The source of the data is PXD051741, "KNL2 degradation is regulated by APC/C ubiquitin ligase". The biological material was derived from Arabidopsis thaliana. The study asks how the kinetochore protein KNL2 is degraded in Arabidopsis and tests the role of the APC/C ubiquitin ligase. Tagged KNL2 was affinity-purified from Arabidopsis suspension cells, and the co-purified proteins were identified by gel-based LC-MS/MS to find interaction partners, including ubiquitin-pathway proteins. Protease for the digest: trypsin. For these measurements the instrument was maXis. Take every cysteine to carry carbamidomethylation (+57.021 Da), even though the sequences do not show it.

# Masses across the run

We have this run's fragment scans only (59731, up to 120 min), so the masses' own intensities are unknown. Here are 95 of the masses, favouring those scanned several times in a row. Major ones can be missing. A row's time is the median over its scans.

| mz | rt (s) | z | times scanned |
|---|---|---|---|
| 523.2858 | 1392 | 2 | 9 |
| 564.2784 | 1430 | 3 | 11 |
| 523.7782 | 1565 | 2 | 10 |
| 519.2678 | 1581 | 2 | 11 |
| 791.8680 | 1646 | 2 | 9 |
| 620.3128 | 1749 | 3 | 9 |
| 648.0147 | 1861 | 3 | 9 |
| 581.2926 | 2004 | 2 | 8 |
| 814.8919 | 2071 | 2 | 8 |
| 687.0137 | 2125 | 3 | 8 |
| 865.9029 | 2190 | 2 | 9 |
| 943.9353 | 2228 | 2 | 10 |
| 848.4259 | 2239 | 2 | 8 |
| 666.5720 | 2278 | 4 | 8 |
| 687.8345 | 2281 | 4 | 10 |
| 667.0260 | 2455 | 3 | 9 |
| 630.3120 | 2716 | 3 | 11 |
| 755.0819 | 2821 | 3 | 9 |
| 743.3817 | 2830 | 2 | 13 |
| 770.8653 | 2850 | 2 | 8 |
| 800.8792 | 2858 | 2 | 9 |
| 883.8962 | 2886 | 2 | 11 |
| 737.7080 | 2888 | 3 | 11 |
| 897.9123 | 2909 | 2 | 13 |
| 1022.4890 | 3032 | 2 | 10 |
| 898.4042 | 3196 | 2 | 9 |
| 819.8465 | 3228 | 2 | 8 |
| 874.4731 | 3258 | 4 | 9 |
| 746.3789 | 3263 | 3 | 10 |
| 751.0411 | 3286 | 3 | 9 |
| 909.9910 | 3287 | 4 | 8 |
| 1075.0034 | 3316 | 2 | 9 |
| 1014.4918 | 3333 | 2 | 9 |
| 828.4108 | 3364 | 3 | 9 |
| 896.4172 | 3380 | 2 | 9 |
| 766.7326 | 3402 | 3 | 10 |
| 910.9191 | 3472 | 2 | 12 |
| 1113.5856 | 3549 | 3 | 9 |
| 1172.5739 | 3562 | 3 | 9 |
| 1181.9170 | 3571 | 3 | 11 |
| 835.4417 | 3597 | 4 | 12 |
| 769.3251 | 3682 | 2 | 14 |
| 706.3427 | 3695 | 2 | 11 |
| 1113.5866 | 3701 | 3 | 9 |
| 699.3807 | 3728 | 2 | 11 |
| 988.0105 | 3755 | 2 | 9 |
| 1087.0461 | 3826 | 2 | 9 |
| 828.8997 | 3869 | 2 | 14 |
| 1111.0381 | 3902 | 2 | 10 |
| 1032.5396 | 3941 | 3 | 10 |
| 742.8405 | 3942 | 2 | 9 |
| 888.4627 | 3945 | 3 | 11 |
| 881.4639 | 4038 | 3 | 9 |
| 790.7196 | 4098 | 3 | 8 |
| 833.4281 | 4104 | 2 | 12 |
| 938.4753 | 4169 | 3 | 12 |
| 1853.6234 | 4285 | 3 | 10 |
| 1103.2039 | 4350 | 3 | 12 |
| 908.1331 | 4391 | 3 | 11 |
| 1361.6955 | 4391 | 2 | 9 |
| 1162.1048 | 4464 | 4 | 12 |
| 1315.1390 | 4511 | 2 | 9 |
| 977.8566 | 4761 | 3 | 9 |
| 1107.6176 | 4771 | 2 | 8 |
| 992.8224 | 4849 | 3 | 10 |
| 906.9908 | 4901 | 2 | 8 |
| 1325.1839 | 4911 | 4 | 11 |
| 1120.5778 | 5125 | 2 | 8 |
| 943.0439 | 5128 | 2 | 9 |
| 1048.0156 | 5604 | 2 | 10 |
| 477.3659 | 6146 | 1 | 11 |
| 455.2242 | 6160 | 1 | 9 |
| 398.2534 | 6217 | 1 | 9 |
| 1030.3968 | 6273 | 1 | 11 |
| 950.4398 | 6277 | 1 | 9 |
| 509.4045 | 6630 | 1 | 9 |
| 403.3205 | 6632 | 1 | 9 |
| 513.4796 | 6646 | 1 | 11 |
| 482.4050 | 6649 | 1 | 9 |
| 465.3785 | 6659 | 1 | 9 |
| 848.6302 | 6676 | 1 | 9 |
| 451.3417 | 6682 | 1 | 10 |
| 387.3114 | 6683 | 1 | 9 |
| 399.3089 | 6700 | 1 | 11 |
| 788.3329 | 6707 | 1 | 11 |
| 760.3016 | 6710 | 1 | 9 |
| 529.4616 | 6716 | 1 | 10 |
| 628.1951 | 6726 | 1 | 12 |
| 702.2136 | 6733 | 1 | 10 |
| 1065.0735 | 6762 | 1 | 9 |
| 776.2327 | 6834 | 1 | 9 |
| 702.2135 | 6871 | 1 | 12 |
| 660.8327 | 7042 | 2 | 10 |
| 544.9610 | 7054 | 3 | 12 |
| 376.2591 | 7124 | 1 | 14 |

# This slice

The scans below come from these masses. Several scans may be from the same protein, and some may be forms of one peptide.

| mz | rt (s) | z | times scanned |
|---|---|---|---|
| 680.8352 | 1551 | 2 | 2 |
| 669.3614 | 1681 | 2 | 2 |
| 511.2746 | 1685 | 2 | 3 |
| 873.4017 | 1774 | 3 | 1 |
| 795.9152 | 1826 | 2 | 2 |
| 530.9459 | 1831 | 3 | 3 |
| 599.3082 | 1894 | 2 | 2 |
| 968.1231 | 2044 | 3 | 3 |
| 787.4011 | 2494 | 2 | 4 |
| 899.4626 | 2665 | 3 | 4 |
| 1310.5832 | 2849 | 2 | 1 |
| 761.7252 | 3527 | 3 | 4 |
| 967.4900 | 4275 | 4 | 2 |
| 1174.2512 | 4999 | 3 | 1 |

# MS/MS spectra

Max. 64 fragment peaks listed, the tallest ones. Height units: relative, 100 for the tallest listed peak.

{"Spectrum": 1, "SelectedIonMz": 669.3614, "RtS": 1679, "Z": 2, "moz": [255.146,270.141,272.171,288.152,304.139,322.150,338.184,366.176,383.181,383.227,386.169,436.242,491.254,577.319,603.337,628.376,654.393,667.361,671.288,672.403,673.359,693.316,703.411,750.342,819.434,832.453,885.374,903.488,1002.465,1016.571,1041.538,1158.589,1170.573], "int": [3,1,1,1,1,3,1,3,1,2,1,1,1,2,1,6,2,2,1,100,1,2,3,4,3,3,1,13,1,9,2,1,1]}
Proposed sequence: PSHLAEVLQSTR
Est. probability: 0.99
Competing matches: n/a
Fragment matches:
| m/z | ion |
|---|---|
| 491.25 | y4 |
| 703.41 | y6 |
| 832.45 | y7 |
| 903.49 | y8 |
| 1016.57 | y9 |
| 577.32 | y10 2+ |
| 322.15 | b3 |
| 304.14 | b3-H2O |

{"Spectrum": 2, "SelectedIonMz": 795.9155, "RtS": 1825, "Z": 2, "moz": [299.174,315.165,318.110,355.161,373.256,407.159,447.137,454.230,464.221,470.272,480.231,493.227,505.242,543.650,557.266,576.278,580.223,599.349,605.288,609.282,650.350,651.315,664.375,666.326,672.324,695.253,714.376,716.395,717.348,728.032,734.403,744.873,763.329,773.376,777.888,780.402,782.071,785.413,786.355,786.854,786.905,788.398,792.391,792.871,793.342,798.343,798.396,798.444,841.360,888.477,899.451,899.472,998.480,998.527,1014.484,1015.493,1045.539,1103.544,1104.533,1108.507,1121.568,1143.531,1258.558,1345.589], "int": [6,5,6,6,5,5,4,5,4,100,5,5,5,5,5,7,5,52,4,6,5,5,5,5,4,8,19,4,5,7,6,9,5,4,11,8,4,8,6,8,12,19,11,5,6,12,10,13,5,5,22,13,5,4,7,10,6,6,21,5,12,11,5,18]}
Proposed sequence: QLVDHVNVTDPPTR
Est. probability: 0.90
Competing matches: n/a
Fragment matches:
| m/z | ion |
|---|---|
| 470.27 | y4 |
| 785.41 | y7 |
| 899.45 | y8 |
| 998.53 | y9 |
| 1121.57 | b10 |
| 576.28 | b5-NH3 |
| 788.40 | b7-H2O |
| 1103.54 | b10-H2O |
| 1104.53 | b10-NH3 |
| 786.91 | prec-H2O 2+ |
| 315.17 | int. NVT |

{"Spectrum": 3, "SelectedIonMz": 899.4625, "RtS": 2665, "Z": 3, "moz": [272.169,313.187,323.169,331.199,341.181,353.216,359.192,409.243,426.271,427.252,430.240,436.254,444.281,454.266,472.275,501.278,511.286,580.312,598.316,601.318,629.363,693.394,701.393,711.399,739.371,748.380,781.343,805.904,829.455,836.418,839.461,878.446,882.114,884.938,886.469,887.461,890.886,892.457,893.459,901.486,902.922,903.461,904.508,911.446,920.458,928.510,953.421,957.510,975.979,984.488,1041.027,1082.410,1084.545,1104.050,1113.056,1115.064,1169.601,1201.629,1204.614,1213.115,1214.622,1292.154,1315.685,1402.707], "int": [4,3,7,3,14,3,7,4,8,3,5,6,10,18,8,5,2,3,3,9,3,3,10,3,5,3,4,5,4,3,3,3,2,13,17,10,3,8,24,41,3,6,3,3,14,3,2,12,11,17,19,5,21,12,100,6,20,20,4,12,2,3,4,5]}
Proposed sequence: LGTSIGSLQAGTAHSNPFAGQSLASAPR
Est. probability: 0.99
Competing matches: n/a
Fragment matches:
| m/z | ion |
|---|---|
| 272.17 | y2 |
| 430.24 | y4 |
| 501.28 | y5 |
| 701.39 | y7 |
| 829.46 | y8 |
| 886.47 | y9 |
| 957.51 | y10 |
| 1201.63 | y12 |
| 601.32 | y12 2+ |
| 1315.69 | y13 |
| 1402.71 | y14 |
| 805.90 | y16 2+ |
| 884.94 | y18 2+ |
| 920.46 | y19 2+ |
| 984.49 | y20 2+ |
| 1041.03 | y21 2+ |
| 1084.55 | y22 2+ |
| 1113.06 | y23 2+ |
| 1169.60 | y24 2+ |
| 1292.15 | y27 2+ |
| 359.19 | b4 |
| 472.28 | b5 |
| 928.51 | b10 |
| 748.38 | b16 2+ |
| 1213.12 | b26 2+ |
| 911.45 | y19-H2O 2+ |
| 975.98 | y20-NH3 2+ |
| 1104.05 | y23-H2O 2+ |
| 341.18 | b4-H2O |
| 454.27 | b5-H2O |
| 511.29 | b6-H2O |
| 598.32 | b7-H2O |
| 711.40 | b8-H2O |
| 839.46 | b9-H2O |
| 739.37 | b16-H2O 2+ |
| 331.20 | a4 |
| 444.28 | a5 |
| 893.46 | prec-H2O 3+ |
| 313.19 | int. LQA |

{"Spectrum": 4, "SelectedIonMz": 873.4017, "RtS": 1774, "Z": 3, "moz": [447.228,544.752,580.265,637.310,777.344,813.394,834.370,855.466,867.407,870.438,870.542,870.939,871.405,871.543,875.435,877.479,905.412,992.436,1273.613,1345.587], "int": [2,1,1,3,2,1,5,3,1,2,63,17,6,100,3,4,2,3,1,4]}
Proposed sequence: QPVSESSTSNAAADPALSAGDSQGSQR
Est. probability: 0.60
Competing matches: something unlisted 0.40
Fragment matches:
| m/z | ion |
|---|---|
| 447.23 | y4 |
| 777.34 | y7 |
| 834.37 | y8 |
| 905.41 | y9 |
| 992.44 | y10 |
| 1273.61 | y13 |
| 637.31 | y13 2+ |
| 1345.59 | b14 |
| 544.75 | y11-NH3 2+ |
| 580.27 | y12-NH3 2+ |
| 867.41 | prec-H2O 3+ |

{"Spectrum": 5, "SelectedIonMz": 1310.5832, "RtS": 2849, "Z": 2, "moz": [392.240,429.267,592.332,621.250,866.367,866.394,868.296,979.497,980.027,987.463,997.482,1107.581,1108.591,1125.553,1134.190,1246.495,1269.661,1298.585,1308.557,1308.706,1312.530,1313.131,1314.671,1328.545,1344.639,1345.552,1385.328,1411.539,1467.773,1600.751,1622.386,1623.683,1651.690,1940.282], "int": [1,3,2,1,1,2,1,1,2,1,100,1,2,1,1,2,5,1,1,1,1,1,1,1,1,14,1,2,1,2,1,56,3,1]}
Proposed sequence: no reliable match

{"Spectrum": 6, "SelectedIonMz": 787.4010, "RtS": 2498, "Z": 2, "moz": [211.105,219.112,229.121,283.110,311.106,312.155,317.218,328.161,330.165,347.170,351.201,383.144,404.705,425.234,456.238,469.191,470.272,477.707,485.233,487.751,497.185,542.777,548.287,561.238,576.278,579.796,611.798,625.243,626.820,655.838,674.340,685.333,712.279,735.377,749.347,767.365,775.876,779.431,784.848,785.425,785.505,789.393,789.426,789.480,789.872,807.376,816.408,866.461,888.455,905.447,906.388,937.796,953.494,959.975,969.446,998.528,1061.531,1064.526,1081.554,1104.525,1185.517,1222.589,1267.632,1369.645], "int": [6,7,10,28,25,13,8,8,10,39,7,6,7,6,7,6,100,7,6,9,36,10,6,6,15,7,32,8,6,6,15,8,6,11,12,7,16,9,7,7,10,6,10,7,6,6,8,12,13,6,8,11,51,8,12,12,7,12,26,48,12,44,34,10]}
Compared with scan 2, the neutral mass is about 17.03 Da lighter. The peaks in common include scan 2's y4, y7 and y9. Moved by the same mass: scan 2's b10 to 1104.53.
Proposed sequence: (pyro)-QLVDHVNVTDPPTR
Est. probability: 0.90
Competing matches: n/a
Fragment matches:
| m/z | ion |
|---|---|
| 470.27 | y4 |
| 785.43 | y7 |
| 998.53 | y9 |
| 576.28 | b5 |
| 789.39 | b7 |
| 888.46 | b8 |
| 1104.53 | b10 |
| 548.29 | a5 |

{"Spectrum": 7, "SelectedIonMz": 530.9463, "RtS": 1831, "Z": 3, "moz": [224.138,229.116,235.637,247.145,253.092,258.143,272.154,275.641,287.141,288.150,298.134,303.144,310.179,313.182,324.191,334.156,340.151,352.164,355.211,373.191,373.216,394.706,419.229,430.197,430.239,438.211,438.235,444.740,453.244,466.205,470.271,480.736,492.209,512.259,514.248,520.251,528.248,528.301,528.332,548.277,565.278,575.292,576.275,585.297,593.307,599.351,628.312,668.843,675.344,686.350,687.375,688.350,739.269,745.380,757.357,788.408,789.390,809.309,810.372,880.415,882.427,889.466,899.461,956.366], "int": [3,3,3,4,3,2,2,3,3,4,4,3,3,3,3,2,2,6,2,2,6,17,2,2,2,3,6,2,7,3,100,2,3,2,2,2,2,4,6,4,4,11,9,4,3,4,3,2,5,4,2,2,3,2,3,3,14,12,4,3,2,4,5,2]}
Proposed sequence: QLVDHVNVTDPPTR
Est. probability: 0.99
Competing matches: n/a
Fragment matches:
| m/z | ion |
|---|---|
| 373.22 | y3 |
| 470.27 | y4 |
| 235.64 | y4 2+ |
| 585.30 | y5 |
| 686.35 | y6 |
| 899.46 | y8 |
| 675.34 | y12 2+ |
| 593.31 | b5 |
| 453.24 | b8 2+ |
| 355.21 | y3-H2O |
| 882.43 | y8-NH3 |
| 224.14 | b2-H2O |
| 324.19 | b3-NH3 |
| 438.24 | b4-H2O |
| 575.29 | b5-H2O |
| 576.28 | b5-NH3 |
| 288.15 | b5-H2O 2+ |
| 788.41 | b7-H2O |
| 789.39 | b7-NH3 |
| 394.71 | b7-H2O 2+ |
| 444.74 | b8-NH3 2+ |
| 253.09 | int. DH |
| 466.21 | int. DHVN |

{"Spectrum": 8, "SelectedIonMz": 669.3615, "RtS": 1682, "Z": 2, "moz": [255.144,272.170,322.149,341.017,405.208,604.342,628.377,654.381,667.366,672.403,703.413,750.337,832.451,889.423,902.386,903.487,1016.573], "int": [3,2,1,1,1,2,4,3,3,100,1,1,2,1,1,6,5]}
Same precursor as scan 1 and at about the same time. The peaks in common include scan 1's b3, y6, y7, y8 and y9.
Proposed sequence: PSHLAEVLQSTR
Est. probability: 0.90
Competing matches: n/a
Fragment matches:
| m/z | ion |
|---|---|
| 604.34 | y5 |
| 703.41 | y6 |
| 832.45 | y7 |
| 903.49 | y8 |
| 1016.57 | y9 |
| 322.15 | b3 |

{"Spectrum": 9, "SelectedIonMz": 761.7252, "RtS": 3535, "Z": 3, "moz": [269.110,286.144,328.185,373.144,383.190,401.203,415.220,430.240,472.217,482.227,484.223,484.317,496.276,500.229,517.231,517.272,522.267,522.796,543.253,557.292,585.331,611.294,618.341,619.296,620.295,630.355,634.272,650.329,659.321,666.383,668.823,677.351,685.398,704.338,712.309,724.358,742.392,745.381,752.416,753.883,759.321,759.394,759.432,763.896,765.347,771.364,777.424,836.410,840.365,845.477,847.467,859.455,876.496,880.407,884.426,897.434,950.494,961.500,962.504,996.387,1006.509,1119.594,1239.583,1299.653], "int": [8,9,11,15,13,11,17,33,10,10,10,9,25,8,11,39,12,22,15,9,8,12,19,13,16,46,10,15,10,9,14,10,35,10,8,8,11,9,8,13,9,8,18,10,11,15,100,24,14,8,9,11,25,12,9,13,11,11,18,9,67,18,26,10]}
Proposed sequence: LGQTPDDAVVDAGPAVFISPTGR
Est. probability: 0.90
Competing matches: n/a
Fragment matches:
| m/z | ion |
|---|---|
| 430.24 | y4 |
| 517.27 | y5 |
| 630.36 | y6 |
| 777.42 | y7 |
| 876.50 | y8 |
| 522.80 | y10 2+ |
| 897.43 | b9 |
| 1239.58 | b13 |
| 383.19 | b4-NH3 |
| 880.41 | b9-NH3 |

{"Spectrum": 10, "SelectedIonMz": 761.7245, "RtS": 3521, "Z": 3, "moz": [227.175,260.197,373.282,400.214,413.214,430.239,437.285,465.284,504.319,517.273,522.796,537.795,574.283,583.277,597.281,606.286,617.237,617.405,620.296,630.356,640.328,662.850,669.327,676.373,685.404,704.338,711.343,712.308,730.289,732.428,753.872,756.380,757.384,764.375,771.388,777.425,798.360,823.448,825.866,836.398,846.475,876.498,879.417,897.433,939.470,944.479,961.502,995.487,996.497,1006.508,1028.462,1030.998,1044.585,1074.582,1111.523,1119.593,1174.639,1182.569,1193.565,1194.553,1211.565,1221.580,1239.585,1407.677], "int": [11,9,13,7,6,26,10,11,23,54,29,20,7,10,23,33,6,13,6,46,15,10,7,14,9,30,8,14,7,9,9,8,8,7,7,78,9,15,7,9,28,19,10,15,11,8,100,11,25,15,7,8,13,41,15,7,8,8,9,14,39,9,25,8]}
Same precursor as scan 9 and at about the same time. Recurring here: scan 9's b9, b13, y4, y5, y6, y7, y8 and y10 2+.
Proposed sequence: LGQTPDDAVVDAGPAVFISPTGR
Est. probability: 0.99
Competing matches: n/a
Fragment matches:
| m/z | ion |
|---|---|
| 430.24 | y4 |
| 517.27 | y5 |
| 630.36 | y6 |
| 777.43 | y7 |
| 876.50 | y8 |
| 1044.59 | y10 |
| 522.80 | y10 2+ |
| 400.21 | b4 |
| 798.36 | b8 |
| 897.43 | b9 |
| 996.50 | b10 |
| 1111.52 | b11 |
| 1182.57 | b12 |
| 1239.59 | b13 |
| 1407.68 | b15 |
| 413.21 | y4-NH3 |
| 879.42 | b9-H2O |
| 1221.58 | b13-H2O |

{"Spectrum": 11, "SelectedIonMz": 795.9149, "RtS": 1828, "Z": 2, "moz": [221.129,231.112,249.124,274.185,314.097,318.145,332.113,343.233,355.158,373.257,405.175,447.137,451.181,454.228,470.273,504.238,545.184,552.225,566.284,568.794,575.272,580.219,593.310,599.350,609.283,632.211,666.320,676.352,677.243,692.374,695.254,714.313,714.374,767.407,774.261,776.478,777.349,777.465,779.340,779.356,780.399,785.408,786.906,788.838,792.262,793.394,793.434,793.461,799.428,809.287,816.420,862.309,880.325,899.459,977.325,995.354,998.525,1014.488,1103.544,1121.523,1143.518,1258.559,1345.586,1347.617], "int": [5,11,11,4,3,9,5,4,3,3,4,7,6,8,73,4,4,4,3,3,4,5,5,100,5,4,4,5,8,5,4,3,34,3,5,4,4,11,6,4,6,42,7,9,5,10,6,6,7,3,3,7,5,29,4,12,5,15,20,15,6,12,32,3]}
The same precursor as scan 2 and at about the same time. Recurring here: scan 2's y4, y7, y8 and y9.
Proposed sequence: QLVDHVNVTDPPTR
Est. probability: 0.90
Competing matches: n/a
Fragment matches:
| m/z | ion |
|---|---|
| 470.27 | y4 |
| 785.41 | y7 |
| 899.46 | y8 |
| 998.53 | y9 |
| 593.31 | b5 |
| 692.37 | b6 |
| 767.41 | y7-H2O |
| 1103.54 | b10-H2O |
| 786.91 | prec-H2O 2+ |

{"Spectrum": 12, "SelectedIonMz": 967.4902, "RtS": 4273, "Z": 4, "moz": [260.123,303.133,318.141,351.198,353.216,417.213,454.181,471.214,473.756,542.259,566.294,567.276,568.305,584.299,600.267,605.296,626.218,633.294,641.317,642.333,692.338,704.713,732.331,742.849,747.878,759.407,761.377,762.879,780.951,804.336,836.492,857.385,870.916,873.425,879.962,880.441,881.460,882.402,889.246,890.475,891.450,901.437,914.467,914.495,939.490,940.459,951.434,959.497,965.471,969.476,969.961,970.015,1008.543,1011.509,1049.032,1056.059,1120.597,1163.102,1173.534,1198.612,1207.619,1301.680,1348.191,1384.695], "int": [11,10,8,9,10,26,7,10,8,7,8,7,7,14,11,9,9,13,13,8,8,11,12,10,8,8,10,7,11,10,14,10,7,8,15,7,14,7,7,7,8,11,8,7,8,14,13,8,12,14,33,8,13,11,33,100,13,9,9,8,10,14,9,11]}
Proposed sequence: SATPNAVDQTSTPLASSQPAAIPDSLTTLSEYLNHLR
Est. probability: 0.60
Competing matches: something unlisted 0.40
Fragment matches:
| m/z | ion |
|---|---|
| 879.96 | y15 2+ |
| 1056.06 | y19 2+ |
| 260.12 | b3 |
| 471.21 | b5 |
| 542.26 | b6 |
| 641.32 | b7 |
| 1173.53 | b12 |
| 1198.61 | y22-NH3 2+ |
| 353.22 | int. PAAI |
| 584.30 | int. PLASSQ |

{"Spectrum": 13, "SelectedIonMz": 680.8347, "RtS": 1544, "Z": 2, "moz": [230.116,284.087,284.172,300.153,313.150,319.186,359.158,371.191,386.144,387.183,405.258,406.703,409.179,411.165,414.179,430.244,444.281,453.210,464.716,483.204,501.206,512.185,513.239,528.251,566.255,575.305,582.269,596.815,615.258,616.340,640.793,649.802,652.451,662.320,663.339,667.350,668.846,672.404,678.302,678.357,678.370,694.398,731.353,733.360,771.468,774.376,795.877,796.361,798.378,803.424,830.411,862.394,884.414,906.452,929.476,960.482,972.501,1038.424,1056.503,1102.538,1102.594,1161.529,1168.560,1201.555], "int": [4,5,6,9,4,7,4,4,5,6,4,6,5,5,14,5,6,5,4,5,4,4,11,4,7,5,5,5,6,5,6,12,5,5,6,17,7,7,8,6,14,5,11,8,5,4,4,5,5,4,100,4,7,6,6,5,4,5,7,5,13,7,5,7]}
Proposed sequence: TGSWVPASGTNQR
Est. probability: 0.90
Competing matches: n/a
Fragment matches:
| m/z | ion |
|---|---|
| 662.32 | y6 |
| 733.36 | y7 |
| 830.41 | y8 |
| 929.48 | y9 |
| 406.70 | y8-H2O 2+ |
| 414.18 | b4-H2O |
| 513.24 | b5-H2O |
| 1168.56 | b12-H2O |
| 313.15 | int. PASG |

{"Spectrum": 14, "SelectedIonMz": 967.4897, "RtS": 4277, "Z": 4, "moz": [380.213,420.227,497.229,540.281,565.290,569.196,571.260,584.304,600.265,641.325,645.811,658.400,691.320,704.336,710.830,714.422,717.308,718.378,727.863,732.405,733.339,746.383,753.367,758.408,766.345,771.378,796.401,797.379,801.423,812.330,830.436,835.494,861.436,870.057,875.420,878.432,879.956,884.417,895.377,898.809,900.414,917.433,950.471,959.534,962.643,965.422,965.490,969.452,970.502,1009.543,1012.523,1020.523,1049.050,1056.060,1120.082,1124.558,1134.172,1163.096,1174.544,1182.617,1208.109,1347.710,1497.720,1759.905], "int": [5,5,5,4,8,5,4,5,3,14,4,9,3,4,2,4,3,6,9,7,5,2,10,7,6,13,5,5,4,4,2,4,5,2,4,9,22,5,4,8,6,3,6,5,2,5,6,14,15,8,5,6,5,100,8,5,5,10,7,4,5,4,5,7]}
Proposed sequence: SATPNAVDQTSTPLASSQPAAIPDSLTTLSEYLNHLR
Est. probability: 0.60
Competing matches: something unlisted 0.40
Fragment matches:
| m/z | ion |
|---|---|
| 879.96 | y15 2+ |
| 1056.06 | y19 2+ |
| 1120.08 | y20 2+ |
| 1347.71 | y25 2+ |
| 898.81 | y25 3+ |
| 641.33 | b7 |
| 884.42 | b9 |
| 584.30 | int. PLASSQ |

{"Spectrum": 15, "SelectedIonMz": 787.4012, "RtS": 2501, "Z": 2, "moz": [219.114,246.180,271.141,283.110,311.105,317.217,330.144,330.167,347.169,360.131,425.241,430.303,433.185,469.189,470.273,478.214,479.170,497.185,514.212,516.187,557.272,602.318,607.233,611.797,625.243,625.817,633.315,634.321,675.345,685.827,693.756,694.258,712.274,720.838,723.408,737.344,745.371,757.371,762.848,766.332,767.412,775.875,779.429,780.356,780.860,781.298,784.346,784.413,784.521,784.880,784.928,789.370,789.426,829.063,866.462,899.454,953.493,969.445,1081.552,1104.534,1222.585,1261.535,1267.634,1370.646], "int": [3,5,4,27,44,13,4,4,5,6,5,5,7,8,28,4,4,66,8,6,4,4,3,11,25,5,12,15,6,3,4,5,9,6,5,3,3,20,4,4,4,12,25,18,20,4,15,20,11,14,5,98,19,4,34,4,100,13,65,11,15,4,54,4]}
Against scan 11, this peptide measures about 17.03 Da lighter. Shared peaks include scan 11's y4 and y8. Moved by the same mass: scan 11's b6 to 675.35.
Proposed sequence: (pyro)-QLVDHVNVTDPPTR
Est. probability: 0.60
Competing matches: something unlisted 0.40
Fragment matches:
| m/z | ion |
|---|---|
| 470.27 | y4 |
| 899.45 | y8 |
| 625.82 | y11 2+ |
| 675.35 | b6 |
| 1104.53 | b10 |
| 767.41 | y7-H2O |

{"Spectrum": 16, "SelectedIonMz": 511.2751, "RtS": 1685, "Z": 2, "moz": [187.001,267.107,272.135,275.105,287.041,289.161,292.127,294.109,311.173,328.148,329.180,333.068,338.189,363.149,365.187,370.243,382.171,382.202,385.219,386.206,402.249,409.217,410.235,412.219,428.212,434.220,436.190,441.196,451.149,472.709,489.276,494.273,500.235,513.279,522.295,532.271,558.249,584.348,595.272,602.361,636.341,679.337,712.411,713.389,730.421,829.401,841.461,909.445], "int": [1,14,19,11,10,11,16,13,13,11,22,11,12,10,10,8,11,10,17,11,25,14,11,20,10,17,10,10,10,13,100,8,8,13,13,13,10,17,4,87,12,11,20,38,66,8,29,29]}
Proposed sequence: YQQISLGGR
Est. probability: 0.99
Competing matches: n/a
Fragment matches:
| m/z | ion |
|---|---|
| 289.16 | y3 |
| 402.25 | y4 |
| 489.28 | y5 |
| 602.36 | y6 |
| 730.42 | y7 |
| 292.13 | b2 |
| 272.14 | y3-NH3 |
| 385.22 | y4-NH3 |
| 584.35 | y6-H2O |
| 712.41 | y7-H2O |
| 713.39 | y7-NH3 |
| 841.46 | y8-NH3 |
| 275.11 | b2-NH3 |
| 311.17 | int. QIS-H2O |
| 329.18 | int. QIS |

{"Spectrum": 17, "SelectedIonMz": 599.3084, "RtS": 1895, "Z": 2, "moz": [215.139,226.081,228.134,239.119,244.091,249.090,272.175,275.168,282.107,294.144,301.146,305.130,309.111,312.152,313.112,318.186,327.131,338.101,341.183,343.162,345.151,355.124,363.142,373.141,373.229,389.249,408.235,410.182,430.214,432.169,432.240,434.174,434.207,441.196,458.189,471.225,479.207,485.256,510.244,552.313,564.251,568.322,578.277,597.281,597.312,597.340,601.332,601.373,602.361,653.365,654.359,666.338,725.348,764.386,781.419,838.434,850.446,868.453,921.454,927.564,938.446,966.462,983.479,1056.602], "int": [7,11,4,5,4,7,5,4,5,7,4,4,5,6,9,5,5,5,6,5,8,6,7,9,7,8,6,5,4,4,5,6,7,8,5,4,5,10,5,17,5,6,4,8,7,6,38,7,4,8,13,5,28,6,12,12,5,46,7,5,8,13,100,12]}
Proposed sequence: TLDSQTYTLR
Est. probability: 0.99
Competing matches: n/a
Fragment matches:
| m/z | ion |
|---|---|
| 389.25 | y3 |
| 552.31 | y4 |
| 653.37 | y5 |
| 781.42 | y6 |
| 868.45 | y7 |
| 983.48 | y8 |
| 215.14 | b2 |
| 764.39 | y6-NH3 |
| 850.45 | y7-H2O |
| 312.15 | b3-H2O |
| 432.17 | int. DSQT |

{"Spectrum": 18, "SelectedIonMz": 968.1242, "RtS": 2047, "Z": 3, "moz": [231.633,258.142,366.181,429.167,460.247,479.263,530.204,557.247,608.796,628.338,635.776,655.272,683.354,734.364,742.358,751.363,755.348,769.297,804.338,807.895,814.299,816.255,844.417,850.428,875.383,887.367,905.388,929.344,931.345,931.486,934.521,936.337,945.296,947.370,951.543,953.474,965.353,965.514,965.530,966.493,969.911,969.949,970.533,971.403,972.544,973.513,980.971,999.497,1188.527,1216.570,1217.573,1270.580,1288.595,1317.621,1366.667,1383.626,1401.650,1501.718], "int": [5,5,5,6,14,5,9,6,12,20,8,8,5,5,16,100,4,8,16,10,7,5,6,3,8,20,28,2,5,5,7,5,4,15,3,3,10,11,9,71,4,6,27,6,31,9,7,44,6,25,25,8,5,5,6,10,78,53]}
Proposed sequence: EESTTQQTPGQTIPSTPSSTTDPAPSTR
Est. probability: 0.90
Competing matches: n/a
Fragment matches:
| m/z | ion |
|---|---|
| 460.25 | y4 |
| 628.34 | y6 |
| 844.42 | y8 |
| 1216.57 | y12 |
| 608.80 | y12 2+ |
| 1317.62 | y13 |
| 1501.72 | y15 |
| 751.36 | y15 2+ |
| 807.90 | y16 2+ |
| 999.50 | y20 2+ |
| 804.34 | b7 |
| 905.39 | b8 |
| 1401.65 | b13 |
| 742.36 | y15-H2O 2+ |
| 429.17 | b4-H2O |
| 530.20 | b5-H2O |
| 887.37 | b8-H2O |
| 1270.58 | b12-H2O |
| 1383.63 | b13-H2O |
| 1217.57 | y12 iso1 |

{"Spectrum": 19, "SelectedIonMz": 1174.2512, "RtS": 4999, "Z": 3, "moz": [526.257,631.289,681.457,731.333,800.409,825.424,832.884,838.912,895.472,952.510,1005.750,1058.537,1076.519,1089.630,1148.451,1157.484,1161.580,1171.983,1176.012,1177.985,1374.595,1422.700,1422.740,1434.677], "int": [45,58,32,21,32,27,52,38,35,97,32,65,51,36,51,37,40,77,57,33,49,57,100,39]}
Proposed sequence: unknown

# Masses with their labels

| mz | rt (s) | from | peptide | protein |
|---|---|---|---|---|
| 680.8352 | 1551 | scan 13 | TGSWVPASGTNQR | Ubiquitin-like domain-containing protein (A0A5S9Y728) |
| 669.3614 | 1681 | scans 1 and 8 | PSHLAEVLQSTR | Ubiquitin-like domain-containing protein (A0A5S9Y728) |
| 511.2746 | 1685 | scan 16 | YQQISLGGR | Ubiquitin-like domain-containing protein (A0A5S9Y728) |
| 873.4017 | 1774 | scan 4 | QPVSESSTSNAAADPALSAGDSQGSQR (uncertain) | Ubiquitin-like domain-containing protein (A0A5S9Y728), if the peptide is right |
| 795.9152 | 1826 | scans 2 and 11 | QLVDHVNVTDPPTR | Ubiquitin-like domain-containing protein (A0A5S9Y728) |
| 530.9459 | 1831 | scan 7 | QLVDHVNVTDPPTR | Ubiquitin-like domain-containing protein (A0A5S9Y728) |
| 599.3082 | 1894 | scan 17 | TLDSQTYTLR | Ubiquitin-like domain-containing protein (A0A5S9Y728) |
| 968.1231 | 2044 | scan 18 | EESTTQQTPGQTIPSTPSSTTDPAPSTR | Ubiquitin-like domain-containing protein (A0A5S9Y728) |
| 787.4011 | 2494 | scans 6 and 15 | (pyro)-QLVDHVNVTDPPTR | Ubiquitin-like domain-containing protein (A0A5S9Y728) |
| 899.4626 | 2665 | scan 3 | LGTSIGSLQAGTAHSNPFAGQSLASAPR | Ubiquitin-like domain-containing protein (A0A5S9Y728) |
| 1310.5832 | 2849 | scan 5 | unassigned | - |
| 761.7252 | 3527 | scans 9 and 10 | LGQTPDDAVVDAGPAVFISPTGR | Ubiquitin-like domain-containing protein (A0A5S9Y728) |
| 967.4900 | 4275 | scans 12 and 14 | SATPNAVDQTSTPLASSQPAAIPDSLTTLSEYLNHLR (uncertain) | Ubiquitin-like domain-containing protein (A0A5S9Y728), if the peptide is right |
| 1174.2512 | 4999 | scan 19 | unassigned | - |

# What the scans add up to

- Scans 1, 2, 3, 6, 7, 8, 9, 10, 11, 13, 16, 17 and 18: 8 peptides of Ubiquitin-like domain-containing protein (C24_LOCUS23158, A0A5S9Y728). These scans cover residues 56-65, 293-304, 321-334, 367-389, 399-426, 434-474 and 494-502 of its 671 residues. Scans 4, 12, 14 and 15 may belong here too.